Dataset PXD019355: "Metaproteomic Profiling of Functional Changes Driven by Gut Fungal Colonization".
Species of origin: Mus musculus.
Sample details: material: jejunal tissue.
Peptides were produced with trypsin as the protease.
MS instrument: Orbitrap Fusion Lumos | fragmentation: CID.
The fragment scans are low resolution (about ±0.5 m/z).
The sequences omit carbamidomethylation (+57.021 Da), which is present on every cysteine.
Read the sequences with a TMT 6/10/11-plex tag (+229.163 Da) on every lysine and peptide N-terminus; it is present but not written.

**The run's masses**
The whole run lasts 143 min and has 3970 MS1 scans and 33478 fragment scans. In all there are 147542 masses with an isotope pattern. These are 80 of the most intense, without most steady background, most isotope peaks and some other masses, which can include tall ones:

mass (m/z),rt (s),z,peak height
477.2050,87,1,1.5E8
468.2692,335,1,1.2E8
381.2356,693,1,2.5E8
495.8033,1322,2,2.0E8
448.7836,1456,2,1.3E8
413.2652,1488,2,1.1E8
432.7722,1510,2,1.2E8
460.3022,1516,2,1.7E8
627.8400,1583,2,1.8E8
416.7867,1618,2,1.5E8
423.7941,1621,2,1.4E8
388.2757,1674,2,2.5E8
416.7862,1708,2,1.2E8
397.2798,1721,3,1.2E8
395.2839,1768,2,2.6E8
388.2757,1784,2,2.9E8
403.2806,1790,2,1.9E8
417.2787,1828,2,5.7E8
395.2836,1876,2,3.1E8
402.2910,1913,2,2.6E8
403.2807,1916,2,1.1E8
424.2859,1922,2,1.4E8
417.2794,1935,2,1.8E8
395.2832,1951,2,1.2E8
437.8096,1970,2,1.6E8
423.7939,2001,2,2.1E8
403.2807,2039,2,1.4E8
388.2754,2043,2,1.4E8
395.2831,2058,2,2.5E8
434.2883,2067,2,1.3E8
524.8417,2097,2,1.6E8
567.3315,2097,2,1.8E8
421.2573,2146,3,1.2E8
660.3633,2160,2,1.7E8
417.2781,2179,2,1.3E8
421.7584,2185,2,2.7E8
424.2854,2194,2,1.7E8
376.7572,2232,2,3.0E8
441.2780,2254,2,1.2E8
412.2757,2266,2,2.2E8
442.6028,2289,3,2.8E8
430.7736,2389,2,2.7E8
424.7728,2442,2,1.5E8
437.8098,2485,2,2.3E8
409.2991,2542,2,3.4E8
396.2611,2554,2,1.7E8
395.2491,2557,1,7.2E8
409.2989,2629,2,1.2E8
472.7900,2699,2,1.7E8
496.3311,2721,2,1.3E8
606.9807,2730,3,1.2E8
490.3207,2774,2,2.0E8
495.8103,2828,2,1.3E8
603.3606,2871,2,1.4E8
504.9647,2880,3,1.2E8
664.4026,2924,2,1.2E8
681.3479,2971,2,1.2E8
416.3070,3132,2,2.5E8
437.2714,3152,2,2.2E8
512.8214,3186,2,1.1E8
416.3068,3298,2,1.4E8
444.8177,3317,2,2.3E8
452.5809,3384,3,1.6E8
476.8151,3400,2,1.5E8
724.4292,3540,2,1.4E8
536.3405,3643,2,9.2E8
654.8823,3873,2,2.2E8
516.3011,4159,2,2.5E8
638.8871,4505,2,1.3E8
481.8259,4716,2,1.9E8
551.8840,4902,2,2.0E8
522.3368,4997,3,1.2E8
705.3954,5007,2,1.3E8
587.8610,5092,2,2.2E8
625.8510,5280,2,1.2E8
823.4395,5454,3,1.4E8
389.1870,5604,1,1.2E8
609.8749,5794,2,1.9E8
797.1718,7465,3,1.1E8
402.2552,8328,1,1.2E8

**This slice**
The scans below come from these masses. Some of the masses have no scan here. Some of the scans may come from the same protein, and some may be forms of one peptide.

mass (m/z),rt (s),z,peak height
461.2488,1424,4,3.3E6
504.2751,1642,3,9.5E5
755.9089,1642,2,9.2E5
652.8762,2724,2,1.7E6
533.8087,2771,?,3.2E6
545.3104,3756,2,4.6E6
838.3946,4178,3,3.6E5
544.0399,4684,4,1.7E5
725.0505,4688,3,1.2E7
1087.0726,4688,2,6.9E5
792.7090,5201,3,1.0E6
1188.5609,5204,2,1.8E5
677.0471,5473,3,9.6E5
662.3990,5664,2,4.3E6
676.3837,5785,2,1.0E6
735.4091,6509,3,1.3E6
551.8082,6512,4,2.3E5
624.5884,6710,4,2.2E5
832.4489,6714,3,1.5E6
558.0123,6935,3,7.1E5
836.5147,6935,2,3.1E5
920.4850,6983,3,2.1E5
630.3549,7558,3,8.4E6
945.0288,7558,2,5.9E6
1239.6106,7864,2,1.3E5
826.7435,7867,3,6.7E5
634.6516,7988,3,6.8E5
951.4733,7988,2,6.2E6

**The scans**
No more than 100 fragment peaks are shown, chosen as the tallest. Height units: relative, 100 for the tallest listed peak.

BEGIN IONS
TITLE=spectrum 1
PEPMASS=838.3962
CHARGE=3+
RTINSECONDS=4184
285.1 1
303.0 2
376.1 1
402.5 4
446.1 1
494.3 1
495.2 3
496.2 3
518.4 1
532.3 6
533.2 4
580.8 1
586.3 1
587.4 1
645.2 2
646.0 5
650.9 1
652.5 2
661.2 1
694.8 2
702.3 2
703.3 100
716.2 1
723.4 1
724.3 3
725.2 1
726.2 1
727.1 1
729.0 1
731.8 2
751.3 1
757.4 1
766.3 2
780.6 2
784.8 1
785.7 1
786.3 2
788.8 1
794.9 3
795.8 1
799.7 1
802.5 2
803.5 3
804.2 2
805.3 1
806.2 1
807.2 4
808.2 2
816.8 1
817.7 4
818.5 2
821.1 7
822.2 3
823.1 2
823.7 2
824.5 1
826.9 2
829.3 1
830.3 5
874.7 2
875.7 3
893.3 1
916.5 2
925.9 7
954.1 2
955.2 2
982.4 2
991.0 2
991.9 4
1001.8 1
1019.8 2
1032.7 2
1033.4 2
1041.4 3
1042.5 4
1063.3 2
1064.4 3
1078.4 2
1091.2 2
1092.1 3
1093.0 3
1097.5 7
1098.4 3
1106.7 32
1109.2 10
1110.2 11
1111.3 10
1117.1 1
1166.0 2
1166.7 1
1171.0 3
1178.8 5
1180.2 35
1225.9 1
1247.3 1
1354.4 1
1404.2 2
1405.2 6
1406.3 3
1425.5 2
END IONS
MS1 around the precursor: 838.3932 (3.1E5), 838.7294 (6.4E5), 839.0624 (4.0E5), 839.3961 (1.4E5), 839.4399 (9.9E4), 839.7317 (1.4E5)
ID: ESKPYPEDPSCTMTEFH
P(correct): 0.99
Ions assigned: 402.5 b3^2+, 532.3 b5^2+, 703.3 b8^2+, 794.9 b10^2+, 803.5 b3, 807.2 y13^2+, 991.0 b13^2+, 1041.4 b14^2+, 1109.2 y9

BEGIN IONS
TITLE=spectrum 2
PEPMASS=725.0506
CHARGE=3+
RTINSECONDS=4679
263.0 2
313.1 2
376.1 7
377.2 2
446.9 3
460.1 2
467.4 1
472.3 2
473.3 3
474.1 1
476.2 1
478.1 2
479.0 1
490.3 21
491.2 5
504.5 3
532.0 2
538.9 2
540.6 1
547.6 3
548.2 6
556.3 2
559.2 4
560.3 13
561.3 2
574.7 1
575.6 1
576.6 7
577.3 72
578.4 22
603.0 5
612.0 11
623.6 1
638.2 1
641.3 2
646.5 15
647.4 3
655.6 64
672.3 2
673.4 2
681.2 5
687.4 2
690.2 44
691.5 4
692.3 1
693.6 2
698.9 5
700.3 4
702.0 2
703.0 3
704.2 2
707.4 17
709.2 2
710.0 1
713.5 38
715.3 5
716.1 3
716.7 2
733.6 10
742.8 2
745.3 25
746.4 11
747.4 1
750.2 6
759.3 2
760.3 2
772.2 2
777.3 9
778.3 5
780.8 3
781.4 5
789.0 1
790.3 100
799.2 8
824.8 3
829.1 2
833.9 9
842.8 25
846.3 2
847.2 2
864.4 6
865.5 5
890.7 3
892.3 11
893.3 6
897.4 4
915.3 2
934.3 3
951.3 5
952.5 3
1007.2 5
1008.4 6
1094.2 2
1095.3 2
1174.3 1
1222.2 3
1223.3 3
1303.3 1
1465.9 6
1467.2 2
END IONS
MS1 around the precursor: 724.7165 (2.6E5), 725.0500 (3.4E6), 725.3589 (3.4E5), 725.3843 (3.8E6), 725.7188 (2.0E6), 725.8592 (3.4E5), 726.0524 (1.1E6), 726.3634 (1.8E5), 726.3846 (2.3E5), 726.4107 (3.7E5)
ID: ESSLVFDSQSSSISNK
P(correct): 0.99
Ions assigned: 376.1 y1, 377.2 y1 iso1, 472.3 y2-H2O, 473.3 y2-NH3, 490.3 y2, 491.2 y2 iso1, 559.2 y3-H2O, 560.3 y3-NH3, 561.3 y3-NH3 iso1, 577.3 y3, 578.4 y3 iso1, 612.0 b9^2+, 641.3 y10^2+, 646.5 b4 or b10-H2O^2+, 655.6 b10^2+, 672.3 y4-H2O, 690.2 y4, 698.9 b11^2+, 745.3 b5, 746.4 b5 iso1, 777.3 y5, 778.3 y5 iso1, 790.3 b13-H2O^2+, 833.9 b14-H2O^2+ or b14-NH3^2+, 842.8 b14^2+, 892.3 b6, 893.3 b6 iso1, 951.3 y7, 952.5 y7 iso1

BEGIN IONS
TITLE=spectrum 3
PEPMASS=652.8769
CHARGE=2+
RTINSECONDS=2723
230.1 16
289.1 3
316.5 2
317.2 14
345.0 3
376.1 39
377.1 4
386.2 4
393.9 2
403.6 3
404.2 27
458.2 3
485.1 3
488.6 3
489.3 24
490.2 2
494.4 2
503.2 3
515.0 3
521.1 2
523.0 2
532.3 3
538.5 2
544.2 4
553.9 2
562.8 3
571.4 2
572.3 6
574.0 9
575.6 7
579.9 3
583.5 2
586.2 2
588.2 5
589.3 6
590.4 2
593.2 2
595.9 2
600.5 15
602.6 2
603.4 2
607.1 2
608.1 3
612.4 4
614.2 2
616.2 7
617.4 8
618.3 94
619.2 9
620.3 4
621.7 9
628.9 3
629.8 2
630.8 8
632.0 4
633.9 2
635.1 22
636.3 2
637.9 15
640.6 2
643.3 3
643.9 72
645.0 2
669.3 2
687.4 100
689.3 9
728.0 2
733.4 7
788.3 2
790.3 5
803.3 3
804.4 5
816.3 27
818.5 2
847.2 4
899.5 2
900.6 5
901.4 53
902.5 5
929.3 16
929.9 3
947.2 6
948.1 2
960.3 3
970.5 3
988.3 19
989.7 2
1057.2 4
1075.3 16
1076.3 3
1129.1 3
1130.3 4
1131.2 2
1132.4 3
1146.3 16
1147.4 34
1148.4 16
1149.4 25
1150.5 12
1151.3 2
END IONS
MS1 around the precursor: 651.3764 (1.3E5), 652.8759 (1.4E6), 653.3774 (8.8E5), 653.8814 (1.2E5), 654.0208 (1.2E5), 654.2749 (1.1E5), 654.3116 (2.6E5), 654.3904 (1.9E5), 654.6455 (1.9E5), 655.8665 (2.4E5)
ID: SSPADEIK
P(correct): 0.99
Ions assigned: 289.1 a1, 317.2 b1, 376.1 y1 or a2, 386.2 b2-H2O, 404.2 b2, 489.3 y2, 490.2 y2 iso1, 572.3 b4, 600.5 y3-H2O, 618.3 y3, 619.2 y3 iso1, 643.9 parent-H2O^2+, 669.3 b5-H2O, 687.4 b5, 733.4 y4, 804.4 y5, 816.3 b6, 901.4 y6, 902.5 y6 iso1, 929.3 b7, 970.5 y7-H2O, 988.3 y7

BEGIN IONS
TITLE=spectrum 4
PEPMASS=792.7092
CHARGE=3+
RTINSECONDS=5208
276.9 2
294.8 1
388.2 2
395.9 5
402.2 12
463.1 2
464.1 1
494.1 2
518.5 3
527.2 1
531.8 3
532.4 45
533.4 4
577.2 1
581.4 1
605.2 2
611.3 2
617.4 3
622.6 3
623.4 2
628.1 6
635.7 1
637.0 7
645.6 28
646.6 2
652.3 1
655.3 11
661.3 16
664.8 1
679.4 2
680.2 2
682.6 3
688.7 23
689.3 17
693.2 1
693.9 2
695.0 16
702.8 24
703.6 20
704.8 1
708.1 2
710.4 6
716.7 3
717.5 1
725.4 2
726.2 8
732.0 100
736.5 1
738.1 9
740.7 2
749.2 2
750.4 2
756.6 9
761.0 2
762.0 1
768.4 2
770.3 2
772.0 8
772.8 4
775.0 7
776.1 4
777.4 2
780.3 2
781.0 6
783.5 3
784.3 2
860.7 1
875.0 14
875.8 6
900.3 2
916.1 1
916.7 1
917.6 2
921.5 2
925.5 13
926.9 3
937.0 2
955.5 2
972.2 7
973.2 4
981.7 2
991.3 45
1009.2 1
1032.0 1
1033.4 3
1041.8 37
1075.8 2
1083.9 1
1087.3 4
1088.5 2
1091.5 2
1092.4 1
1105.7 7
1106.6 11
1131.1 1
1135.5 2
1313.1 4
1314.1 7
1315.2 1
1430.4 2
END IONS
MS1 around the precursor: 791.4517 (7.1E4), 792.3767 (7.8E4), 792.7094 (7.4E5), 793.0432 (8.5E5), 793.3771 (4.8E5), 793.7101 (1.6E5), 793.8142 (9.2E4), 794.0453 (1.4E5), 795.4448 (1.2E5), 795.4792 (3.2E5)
Against scan 1, this peptide measures about 137.06 Da lighter. Shared peaks include that scan's b3^2+, b5^2+, b8^2+, b13^2+ and b14^2+.
ID: ESKPYPEDPSCTMTEF
P(correct): 0.99
Ions assigned: 402.2 b3^2+, 532.4 b5^2+, 628.1 y5, 645.6 b7^2+, 702.8 b8^2+, 770.3 y6-H2O, 875.0 b11^2+, 925.5 b12^2+, 991.3 b13^2+, 1041.8 b14^2+, 1087.3 y9, 1088.5 y9 iso1

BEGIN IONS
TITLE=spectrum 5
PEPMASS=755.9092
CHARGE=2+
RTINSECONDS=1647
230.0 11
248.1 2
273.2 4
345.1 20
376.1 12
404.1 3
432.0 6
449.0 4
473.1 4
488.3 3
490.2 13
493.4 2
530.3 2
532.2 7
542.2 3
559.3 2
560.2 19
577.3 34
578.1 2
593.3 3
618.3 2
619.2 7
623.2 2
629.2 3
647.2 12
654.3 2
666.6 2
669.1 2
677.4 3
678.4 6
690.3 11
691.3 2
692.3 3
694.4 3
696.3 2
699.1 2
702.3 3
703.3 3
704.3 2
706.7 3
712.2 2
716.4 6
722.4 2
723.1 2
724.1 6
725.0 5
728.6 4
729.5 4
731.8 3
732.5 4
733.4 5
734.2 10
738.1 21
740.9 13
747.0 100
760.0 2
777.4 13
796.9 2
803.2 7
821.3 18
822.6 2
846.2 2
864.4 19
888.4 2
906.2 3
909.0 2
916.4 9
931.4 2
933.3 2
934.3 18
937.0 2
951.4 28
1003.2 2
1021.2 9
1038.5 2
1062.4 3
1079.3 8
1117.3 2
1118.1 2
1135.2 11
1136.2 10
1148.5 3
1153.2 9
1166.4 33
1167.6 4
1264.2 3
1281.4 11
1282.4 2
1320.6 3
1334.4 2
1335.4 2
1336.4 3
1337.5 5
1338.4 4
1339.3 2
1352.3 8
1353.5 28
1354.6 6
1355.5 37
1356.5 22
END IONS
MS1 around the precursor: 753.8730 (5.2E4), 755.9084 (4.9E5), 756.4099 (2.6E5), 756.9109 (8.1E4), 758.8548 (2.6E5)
Compared with scan 2, this peptide measures about 662.33 Da lighter. Recurring here: that scan's y1, y2, y3, y4, y5 and y7.
ID: DSQSSSISNK
P(correct): 0.99
Ions assigned: 345.1 b1, 376.1 y1, 404.1 a2, 432.0 b2, 490.2 y2, 532.2 a3, 542.2 b3-H2O, 559.3 y3-H2O, 560.2 b3, 577.3 y3, 578.1 y3 iso1, 619.2 a4, 629.2 b4-H2O, 647.2 b4, 690.3 y4, 691.3 y4 iso1, 734.2 b5, 747.0 parent-H2O^2+, 777.4 y5, 803.2 b6-H2O, 821.3 b6, 864.4 y6, 916.4 b7-H2O, 934.3 b7, 951.4 y7, 1062.4 y8-NH3, 1148.5 y9-H2O, 1166.4 y9

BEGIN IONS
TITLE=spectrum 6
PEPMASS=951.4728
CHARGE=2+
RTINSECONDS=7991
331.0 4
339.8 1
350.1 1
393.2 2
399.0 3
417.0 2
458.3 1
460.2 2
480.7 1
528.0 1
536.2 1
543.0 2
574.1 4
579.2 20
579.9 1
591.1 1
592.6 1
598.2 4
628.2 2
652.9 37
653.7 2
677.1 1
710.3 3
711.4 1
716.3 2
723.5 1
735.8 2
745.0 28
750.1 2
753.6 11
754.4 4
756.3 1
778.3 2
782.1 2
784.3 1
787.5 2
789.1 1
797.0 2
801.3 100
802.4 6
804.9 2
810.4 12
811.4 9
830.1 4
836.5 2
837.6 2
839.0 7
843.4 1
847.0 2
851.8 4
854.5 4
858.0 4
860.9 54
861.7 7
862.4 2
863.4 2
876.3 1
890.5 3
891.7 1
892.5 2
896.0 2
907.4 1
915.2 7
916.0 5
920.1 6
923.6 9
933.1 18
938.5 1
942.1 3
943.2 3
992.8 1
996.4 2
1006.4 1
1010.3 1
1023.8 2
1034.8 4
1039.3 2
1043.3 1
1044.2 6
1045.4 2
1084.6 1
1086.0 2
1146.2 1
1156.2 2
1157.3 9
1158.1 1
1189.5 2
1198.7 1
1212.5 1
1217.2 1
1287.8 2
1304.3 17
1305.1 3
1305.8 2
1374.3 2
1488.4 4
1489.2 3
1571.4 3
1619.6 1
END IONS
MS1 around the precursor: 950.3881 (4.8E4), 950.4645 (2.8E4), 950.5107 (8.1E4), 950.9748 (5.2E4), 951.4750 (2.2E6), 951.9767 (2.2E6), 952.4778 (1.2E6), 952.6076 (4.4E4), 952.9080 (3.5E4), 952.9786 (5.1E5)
ID: TPDQIMELFDSITY
P(correct): 0.90
Ions assigned: 331.0 b1, 598.2 y5, 745.0 y6, 858.0 y7, 915.2 b6, 916.0 b6 iso1, 1044.2 b7, 1045.4 b7 iso1, 1157.3 b8, 1158.1 b8 iso1, 1304.3 b9, 1488.4 b11-H2O, 1489.2 b11-H2O iso1, 1571.4 y13

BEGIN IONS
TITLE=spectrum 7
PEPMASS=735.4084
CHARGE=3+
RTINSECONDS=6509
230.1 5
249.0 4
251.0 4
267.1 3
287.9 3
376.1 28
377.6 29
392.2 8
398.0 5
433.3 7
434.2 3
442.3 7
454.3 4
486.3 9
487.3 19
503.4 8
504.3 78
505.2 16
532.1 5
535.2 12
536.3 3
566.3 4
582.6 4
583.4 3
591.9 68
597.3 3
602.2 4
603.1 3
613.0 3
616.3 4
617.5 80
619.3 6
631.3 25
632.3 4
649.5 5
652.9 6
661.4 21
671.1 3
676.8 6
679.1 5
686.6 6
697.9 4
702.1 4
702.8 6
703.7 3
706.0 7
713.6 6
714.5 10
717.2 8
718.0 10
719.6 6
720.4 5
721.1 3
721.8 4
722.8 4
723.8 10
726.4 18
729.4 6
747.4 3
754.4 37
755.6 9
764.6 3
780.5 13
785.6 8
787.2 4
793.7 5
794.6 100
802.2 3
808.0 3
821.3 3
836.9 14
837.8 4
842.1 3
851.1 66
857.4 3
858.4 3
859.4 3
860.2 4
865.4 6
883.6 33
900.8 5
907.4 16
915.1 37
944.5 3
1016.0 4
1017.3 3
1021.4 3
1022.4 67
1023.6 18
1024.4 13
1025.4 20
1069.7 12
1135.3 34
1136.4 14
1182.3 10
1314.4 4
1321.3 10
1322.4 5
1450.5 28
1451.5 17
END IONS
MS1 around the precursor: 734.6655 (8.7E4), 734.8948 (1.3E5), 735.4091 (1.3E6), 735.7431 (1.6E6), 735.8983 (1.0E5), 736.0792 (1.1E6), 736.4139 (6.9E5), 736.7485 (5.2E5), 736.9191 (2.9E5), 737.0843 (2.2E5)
ID: SNTVYLDLWEHLQK
P(correct): 0.99
Ions assigned: 376.1 y1, 377.6 y4^2+, 486.3 y2-H2O, 487.3 y2-NH3, 504.3 y2, 505.2 y2 iso1, 535.2 y6^2+, 591.9 y7^2+, 617.5 y3, 631.3 b4, 632.3 b4 iso1, 661.4 b9^2+, 706.0 y9^2+, 754.4 y4, 755.6 y4 iso1, 794.6 b11^2+, 836.9 y11^2+, 851.1 b12^2+, 865.4 y5-H2O, 883.6 y5, 907.4 b6, 915.1 b13^2+, 944.5 y13^2+, 1022.4 b7, 1023.6 b7 iso1, 1069.7 y6

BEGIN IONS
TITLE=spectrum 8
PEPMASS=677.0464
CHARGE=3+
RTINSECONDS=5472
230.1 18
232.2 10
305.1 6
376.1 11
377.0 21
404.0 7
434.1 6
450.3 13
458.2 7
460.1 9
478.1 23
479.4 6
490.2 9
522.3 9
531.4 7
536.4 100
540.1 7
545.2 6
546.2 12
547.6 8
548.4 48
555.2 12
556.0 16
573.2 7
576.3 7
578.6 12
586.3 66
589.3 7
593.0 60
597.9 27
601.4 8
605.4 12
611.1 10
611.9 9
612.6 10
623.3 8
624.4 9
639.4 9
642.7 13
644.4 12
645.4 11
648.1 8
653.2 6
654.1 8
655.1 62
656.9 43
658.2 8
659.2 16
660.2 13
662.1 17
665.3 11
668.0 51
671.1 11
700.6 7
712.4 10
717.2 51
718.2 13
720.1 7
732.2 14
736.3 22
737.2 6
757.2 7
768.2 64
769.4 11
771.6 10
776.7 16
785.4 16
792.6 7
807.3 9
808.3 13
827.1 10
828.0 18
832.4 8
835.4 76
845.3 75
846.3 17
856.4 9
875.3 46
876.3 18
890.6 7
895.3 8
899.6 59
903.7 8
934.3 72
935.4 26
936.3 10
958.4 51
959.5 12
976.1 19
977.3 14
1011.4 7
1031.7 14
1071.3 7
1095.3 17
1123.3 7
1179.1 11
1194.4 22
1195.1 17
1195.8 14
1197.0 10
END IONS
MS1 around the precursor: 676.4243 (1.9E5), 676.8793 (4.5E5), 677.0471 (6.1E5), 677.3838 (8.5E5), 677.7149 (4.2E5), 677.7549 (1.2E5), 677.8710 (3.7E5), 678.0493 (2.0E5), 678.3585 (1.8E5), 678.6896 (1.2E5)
ID: TEYLVVHLQGSLVEGR
P(correct): 0.99
Ions assigned: 232.2 y2, 460.1 y4 or b2, 536.4 b7^2+, 548.4 y10^2+, 555.2 y5-H2O, 573.2 y5, 593.0 b8^2+, 597.9 y11^2+, 623.3 b3, 656.9 b9^2+, 660.2 y6, 671.1 parent-H2O^3+, 717.2 y7, 736.3 b4, 737.2 b4 iso1, 785.4 y14^2+ or b12^2+, 807.3 a5, 835.4 b5, 845.3 y8, 846.3 y8 iso1, 899.6 b14^2+, 934.3 b6, 935.4 b6 iso1, 958.4 y9, 959.5 y9 iso1, 1071.3 b7

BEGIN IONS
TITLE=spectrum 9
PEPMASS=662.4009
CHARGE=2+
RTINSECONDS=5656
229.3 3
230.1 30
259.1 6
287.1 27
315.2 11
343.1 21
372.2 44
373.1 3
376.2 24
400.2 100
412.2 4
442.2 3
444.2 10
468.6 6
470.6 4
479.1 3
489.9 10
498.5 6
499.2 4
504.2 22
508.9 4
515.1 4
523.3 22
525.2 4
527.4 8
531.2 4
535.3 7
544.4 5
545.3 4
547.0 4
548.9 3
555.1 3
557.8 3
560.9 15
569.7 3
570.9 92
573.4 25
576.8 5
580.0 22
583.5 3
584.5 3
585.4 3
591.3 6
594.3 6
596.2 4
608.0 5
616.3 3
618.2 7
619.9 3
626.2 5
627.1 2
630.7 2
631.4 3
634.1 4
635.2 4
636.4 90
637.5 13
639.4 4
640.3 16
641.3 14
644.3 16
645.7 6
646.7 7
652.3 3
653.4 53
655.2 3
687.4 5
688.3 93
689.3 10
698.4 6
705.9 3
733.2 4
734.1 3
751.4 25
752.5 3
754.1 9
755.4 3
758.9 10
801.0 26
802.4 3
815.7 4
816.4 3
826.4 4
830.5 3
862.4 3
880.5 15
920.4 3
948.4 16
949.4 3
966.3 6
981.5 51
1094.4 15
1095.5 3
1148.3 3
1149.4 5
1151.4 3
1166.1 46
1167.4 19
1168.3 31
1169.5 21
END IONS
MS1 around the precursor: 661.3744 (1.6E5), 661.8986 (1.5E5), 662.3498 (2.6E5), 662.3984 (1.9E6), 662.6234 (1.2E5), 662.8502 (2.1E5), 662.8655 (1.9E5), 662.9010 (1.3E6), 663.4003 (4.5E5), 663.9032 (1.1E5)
ID: LTEDLFK
P(correct): 0.99
Ions assigned: 315.2 a1, 343.1 b1, 376.2 y1, 444.2 b2, 523.3 y2, 573.4 b3, 636.4 y3, 637.5 y3 iso1, 653.4 parent-H2O^2+, 688.3 b4, 689.3 b4 iso1, 751.4 y4, 752.5 y4 iso1, 862.4 y5-H2O, 880.5 y5, 948.4 b6, 949.4 b6 iso1, 981.5 y6

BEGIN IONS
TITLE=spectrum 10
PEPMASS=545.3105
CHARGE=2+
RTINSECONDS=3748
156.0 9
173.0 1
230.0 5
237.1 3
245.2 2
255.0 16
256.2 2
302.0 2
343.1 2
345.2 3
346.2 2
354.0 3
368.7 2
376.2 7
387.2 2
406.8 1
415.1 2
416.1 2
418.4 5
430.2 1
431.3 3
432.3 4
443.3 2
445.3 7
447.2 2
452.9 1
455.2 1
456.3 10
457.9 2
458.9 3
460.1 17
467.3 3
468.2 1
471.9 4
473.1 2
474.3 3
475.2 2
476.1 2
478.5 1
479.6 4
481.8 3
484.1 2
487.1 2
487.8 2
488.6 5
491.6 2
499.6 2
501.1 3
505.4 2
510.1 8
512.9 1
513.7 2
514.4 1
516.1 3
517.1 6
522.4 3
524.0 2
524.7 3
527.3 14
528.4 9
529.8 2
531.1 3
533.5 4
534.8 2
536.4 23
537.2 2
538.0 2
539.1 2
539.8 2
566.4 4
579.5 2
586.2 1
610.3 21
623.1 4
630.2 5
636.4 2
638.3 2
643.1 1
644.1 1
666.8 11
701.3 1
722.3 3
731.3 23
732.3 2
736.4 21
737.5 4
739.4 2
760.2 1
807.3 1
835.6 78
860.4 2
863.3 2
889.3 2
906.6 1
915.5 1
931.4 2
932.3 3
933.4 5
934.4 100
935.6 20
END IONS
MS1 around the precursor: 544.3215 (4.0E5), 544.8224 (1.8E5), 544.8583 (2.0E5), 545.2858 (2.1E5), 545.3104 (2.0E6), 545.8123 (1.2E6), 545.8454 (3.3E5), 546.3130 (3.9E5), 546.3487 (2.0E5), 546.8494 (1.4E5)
Compared with scan 8, the neutral mass is about 939.51 Da lighter. The peaks in common include that scan's b3, b4, b5 and b6.
ID: TEYLVVH
P(correct): 0.95
Ions assigned: 156.0 y1, 237.1 y2-H2O, 255.0 y2, 460.1 b2, 467.3 y4, 536.4 parent-H2O^2+, 623.1 b3, 630.2 y5, 736.4 b4, 737.5 b4 iso1, 835.6 b5, 934.4 b6, 935.6 b6 iso1

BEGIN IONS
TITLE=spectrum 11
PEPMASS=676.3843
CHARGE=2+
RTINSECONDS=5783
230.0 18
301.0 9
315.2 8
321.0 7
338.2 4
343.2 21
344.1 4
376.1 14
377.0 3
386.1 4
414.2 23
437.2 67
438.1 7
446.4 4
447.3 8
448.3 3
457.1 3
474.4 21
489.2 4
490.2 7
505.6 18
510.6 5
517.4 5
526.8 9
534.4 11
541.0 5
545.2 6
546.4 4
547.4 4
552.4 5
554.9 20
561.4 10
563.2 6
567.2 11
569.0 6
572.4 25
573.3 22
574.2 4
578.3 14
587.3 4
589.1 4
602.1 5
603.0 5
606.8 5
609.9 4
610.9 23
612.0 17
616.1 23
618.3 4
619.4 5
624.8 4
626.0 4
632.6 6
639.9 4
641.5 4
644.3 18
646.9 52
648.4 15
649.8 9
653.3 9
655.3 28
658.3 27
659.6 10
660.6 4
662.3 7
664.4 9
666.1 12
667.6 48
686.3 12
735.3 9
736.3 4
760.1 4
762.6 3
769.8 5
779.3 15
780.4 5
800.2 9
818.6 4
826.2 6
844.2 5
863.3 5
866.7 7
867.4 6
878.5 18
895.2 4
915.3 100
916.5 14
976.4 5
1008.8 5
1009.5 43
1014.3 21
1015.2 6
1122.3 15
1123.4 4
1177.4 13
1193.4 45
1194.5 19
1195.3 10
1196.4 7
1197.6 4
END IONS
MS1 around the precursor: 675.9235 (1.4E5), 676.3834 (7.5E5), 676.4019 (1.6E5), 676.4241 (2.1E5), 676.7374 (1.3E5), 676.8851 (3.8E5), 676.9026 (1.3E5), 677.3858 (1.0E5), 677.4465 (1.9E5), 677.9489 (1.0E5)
ID: LMVLNDVYR
P(correct): 0.99
Ions assigned: 315.2 a1, 321.0 y2-NH3, 338.2 y2, 343.2 b1, 437.2 y3, 438.1 y3 iso1, 474.4 b2, 545.2 a3, 666.1 y5, 667.6 parent-H2O^2+, 686.3 b4, 779.3 y6, 780.4 y6 iso1, 800.2 b5, 878.5 y7, 915.3 b6, 916.5 b6 iso1, 1009.5 y8, 1014.3 b7, 1015.2 b7 iso1, 1177.4 b8

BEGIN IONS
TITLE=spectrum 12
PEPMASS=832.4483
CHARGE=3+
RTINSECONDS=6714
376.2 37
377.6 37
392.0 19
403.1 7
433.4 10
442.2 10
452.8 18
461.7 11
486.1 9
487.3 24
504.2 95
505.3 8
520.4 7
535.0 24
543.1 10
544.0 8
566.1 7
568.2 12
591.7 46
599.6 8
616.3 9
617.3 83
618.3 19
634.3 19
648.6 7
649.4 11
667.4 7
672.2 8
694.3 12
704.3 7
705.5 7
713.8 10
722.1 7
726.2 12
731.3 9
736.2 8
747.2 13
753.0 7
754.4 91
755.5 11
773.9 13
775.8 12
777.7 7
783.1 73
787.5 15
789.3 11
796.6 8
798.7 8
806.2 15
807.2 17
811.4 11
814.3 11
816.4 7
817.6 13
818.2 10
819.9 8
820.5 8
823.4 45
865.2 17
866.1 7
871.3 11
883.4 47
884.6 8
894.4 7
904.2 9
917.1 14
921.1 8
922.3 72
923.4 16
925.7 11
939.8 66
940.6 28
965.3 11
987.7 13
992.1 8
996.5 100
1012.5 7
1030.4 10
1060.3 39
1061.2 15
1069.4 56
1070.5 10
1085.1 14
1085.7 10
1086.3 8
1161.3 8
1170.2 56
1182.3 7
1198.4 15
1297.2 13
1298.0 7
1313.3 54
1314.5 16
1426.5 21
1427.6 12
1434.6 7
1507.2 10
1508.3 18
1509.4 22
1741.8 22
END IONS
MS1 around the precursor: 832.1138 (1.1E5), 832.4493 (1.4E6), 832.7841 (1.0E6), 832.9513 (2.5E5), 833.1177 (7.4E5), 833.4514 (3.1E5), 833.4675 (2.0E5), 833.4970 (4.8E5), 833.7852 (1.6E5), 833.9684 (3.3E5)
Relative to scan 7, this peptide measures about 291.12 Da heavier. The peaks in common include that scan's y1, y2, y3, y4, y4^2+, y5 and y6. Moved by the same mass, divided by the ion's charge: scan 7's b4 to 922.3 (b6 here), b6 to 1198.4 (b8 here), b9^2+ to 807.2 (b11^2+ here), b11^2+ to 939.8 (b13^2+ here), b12^2+ to 996.5 (b14^2+ here).
ID: QYSNTVYLDLWEHLQK
P(correct): 0.99
Ions assigned: 376.2 y1, 377.6 y4^2+, 442.2 y5^2+, 487.3 y2-NH3, 504.2 y2, 505.3 y2 iso1, 617.3 y3, 618.3 y3 iso1, 649.4 y8^2+, 694.3 a4, 704.3 b4-H2O, 713.8 b10^2+, 722.1 b4, 754.4 y4, 755.5 y4 iso1, 787.5 y10^2+, 806.2 b5-NH3, 807.2 b11^2+, 823.4 b5, 871.3 b12^2+, 883.4 y5, 894.4 a6, 922.3 b6, 923.4 b6 iso1, 939.8 b13^2+, 996.5 b14^2+, 1060.3 b15^2+, 1069.4 y6, 1070.5 y6 iso1, 1198.4 b8, 1426.5 b10, 1427.6 b10 iso1, 1741.8 b12

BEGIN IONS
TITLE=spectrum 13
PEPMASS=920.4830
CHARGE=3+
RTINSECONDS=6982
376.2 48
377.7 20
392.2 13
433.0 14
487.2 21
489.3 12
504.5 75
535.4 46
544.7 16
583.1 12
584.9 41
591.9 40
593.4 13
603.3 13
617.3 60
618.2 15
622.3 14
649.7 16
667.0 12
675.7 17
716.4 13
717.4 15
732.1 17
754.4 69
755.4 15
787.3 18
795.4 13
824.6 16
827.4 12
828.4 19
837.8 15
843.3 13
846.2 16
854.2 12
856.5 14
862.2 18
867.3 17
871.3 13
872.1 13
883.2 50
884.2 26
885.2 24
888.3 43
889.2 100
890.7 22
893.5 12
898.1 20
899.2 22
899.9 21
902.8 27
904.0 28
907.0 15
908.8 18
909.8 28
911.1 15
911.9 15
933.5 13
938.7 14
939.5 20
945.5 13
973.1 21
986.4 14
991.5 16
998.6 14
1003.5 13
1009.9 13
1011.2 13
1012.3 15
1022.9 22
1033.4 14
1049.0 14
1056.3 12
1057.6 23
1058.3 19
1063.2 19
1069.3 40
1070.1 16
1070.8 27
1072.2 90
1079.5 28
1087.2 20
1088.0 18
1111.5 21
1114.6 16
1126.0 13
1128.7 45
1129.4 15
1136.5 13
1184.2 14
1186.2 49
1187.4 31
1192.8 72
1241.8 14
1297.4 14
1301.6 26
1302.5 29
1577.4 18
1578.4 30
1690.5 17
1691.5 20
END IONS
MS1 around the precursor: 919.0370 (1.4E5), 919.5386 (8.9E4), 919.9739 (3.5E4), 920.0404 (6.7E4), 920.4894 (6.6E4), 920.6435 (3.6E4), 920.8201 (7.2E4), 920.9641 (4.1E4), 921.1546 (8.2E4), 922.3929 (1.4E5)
Relative to scan 12, the neutral mass is about 264.10 Da heavier. The peaks in common include that scan's y1, y2, y3, y4, y5 and y10^2+. Moved by the same mass, divided by the ion's charge: that scan's b4 to 986.4 (b6 here), b12^2+ to 1003.5 (b14^2+ here), b13^2+ to 1072.2 (b15^2+ here), b14^2+ to 1128.7 (b16^2+ here), b15^2+ to 1192.8 (b17^2+ here).
ID: TYQYSNTVYLDLWEHLQK
P(correct): 0.99
Ions assigned: 376.2 y1, 487.2 y2-NH3, 504.5 y2, 535.4 y6^2+, 591.9 y7^2+ or y12^3+, 617.3 y3, 618.2 y3 iso1, 622.3 b3, 732.1 b10^2+, 754.4 y4, 755.4 y4 iso1, 787.3 y10^2+, 883.2 y5, 884.2 y5 iso1, 986.4 b6, 1003.5 b14^2+, 1069.3 y6 or y15^2+, 1072.2 b15^2+, 1128.7 b16^2+, 1192.8 b17^2+

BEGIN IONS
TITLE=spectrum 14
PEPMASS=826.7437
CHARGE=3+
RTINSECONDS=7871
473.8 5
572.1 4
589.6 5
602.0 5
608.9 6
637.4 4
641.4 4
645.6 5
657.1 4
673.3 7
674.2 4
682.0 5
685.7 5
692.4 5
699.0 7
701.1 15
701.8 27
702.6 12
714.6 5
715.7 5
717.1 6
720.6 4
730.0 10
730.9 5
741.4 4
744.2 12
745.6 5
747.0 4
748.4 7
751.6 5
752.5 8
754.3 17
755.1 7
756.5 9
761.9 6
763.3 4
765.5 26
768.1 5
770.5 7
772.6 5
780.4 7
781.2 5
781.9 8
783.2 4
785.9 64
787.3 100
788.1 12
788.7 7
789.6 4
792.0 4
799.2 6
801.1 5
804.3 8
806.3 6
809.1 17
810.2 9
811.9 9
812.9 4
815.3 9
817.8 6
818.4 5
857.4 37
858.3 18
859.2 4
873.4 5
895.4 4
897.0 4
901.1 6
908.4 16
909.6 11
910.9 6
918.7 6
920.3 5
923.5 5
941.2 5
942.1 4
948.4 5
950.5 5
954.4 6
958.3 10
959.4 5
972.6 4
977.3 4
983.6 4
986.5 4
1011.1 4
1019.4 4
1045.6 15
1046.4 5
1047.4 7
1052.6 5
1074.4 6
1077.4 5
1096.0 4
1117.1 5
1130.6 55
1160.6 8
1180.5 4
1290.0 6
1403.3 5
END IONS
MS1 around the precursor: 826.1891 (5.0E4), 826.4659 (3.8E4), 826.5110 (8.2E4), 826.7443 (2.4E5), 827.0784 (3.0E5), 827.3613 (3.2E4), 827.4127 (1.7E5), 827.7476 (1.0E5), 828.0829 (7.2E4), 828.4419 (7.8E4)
ID: SDQIALPDFNAGAMENWGLVT
P(correct): 0.90
Ions assigned: 701.8 b11^2+, 730.0 b12^2+, 744.2 b5, 756.5 b13-H2O^2+, 765.5 b13^2+, 818.4 y7, 857.4 b6, 858.3 b6 iso1, 1045.6 b17^2+, 1130.6 b19^2+

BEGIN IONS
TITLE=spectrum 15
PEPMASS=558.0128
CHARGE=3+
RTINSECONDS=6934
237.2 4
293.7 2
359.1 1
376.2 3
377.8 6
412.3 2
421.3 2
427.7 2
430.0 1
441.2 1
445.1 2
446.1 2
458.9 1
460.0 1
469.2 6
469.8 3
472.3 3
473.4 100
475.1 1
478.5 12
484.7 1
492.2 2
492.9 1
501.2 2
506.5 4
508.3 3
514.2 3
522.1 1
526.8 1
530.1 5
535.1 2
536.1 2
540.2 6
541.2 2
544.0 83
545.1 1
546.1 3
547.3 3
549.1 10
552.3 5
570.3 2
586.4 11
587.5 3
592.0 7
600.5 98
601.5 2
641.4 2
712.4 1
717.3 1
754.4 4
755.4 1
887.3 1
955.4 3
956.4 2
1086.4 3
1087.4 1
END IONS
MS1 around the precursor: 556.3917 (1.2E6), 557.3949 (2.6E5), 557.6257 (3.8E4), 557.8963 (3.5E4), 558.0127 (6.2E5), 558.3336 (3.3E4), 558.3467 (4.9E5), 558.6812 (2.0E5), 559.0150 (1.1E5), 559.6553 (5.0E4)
ID: NLIALSNMLPK
P(correct): 0.99
Ions assigned: 237.2 y2^2+, 293.7 y3^2+, 376.2 y1, 377.8 b5^2+, 473.4 y2, 478.5 b7^2+, 544.0 b8^2+, 586.4 y3, 587.5 y3 iso1, 600.5 b9^2+, 754.4 b5, 755.4 b5 iso1, 955.4 b7, 956.4 b7 iso1

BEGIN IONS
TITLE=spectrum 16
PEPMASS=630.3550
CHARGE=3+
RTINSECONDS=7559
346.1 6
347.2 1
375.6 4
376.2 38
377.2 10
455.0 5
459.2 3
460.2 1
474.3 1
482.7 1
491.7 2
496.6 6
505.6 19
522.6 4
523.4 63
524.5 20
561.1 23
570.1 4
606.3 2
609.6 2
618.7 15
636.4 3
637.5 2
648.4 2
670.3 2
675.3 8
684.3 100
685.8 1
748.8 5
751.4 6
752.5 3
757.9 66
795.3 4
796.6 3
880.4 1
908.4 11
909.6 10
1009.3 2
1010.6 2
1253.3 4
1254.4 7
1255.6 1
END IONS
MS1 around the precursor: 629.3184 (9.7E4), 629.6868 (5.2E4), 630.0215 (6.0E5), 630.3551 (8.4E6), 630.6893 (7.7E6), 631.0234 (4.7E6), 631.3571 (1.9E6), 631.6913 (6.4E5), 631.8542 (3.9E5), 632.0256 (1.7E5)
Relative to scan 9, this peptide measures about 565.26 Da heavier. The peaks in common include that scan's y1, y2, y3 and y4. Shifted by that mass: scan 9's b1 to 908.4 (b6 here).
ID: MLSSFLTEDLFK
P(correct): 0.99
Ions assigned: 376.2 y1, 377.2 y1 iso1, 455.0 b6^2+, 474.3 b2, 491.7 y6^2+, 505.6 b7^2+, 523.4 y2, 524.5 y2 iso1, 561.1 b3 or b8-H2O^2+, 570.1 b8^2+, 618.7 b9-H2O^2+ or b9-NH3^2+, 636.4 y3, 675.3 b10-H2O^2+ or b10-NH3^2+, 684.3 b10^2+, 751.4 y4, 752.5 y4 iso1, 757.9 b11^2+, 795.3 b5, 908.4 b6

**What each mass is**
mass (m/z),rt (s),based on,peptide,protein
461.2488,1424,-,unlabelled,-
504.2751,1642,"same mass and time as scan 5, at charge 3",DSQSSSISNK,Anpep
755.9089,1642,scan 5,DSQSSSISNK,Anpep
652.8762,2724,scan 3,SSPADEIK,Anpep
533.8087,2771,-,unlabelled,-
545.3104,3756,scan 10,TEYLVVH,Anpep
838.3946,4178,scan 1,ESKPYPEDPSCTMTEFH,Anpep
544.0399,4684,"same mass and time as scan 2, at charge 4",ESSLVFDSQSSSISNK,Anpep
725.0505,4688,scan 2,ESSLVFDSQSSSISNK,Anpep
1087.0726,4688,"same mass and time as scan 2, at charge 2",ESSLVFDSQSSSISNK,Anpep
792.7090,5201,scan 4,ESKPYPEDPSCTMTEF,Anpep
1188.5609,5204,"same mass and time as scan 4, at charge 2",ESKPYPEDPSCTMTEF,Anpep
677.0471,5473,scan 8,TEYLVVHLQGSLVEGR,Anpep
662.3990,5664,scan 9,LTEDLFK,Anpep
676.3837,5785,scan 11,LMVLNDVYR,Anpep
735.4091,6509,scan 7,SNTVYLDLWEHLQK,Anpep
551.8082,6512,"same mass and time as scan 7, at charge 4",SNTVYLDLWEHLQK,Anpep
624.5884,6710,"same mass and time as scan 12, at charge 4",QYSNTVYLDLWEHLQK,Anpep
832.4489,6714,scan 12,QYSNTVYLDLWEHLQK,Anpep
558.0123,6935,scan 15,NLIALSNMLPK,Anpep
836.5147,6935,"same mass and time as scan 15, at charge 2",NLIALSNMLPK,Anpep
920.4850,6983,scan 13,TYQYSNTVYLDLWEHLQK,Anpep
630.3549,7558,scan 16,MLSSFLTEDLFK,Anpep
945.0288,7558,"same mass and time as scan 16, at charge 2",MLSSFLTEDLFK,Anpep
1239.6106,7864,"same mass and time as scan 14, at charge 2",SDQIALPDFNAGAMENWGLVT,Anpep
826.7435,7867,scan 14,SDQIALPDFNAGAMENWGLVT,Anpep
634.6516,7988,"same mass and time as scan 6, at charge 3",TPDQIMELFDSITY,Anpep
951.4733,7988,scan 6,TPDQIMELFDSITY,Anpep

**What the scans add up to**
- Scans 1, 2, 3, 4, 5, 6, 7, 8, 9, 10, 11, 12, 13, 14, 15 and 16: 16 peptides of Aminopeptidase N (Anpep, P97449). These scans cover residues 159-174, 242-269, 340-360, 363-378, 433-441, 455-476, 485-496 and 505-522 of its 966 residues.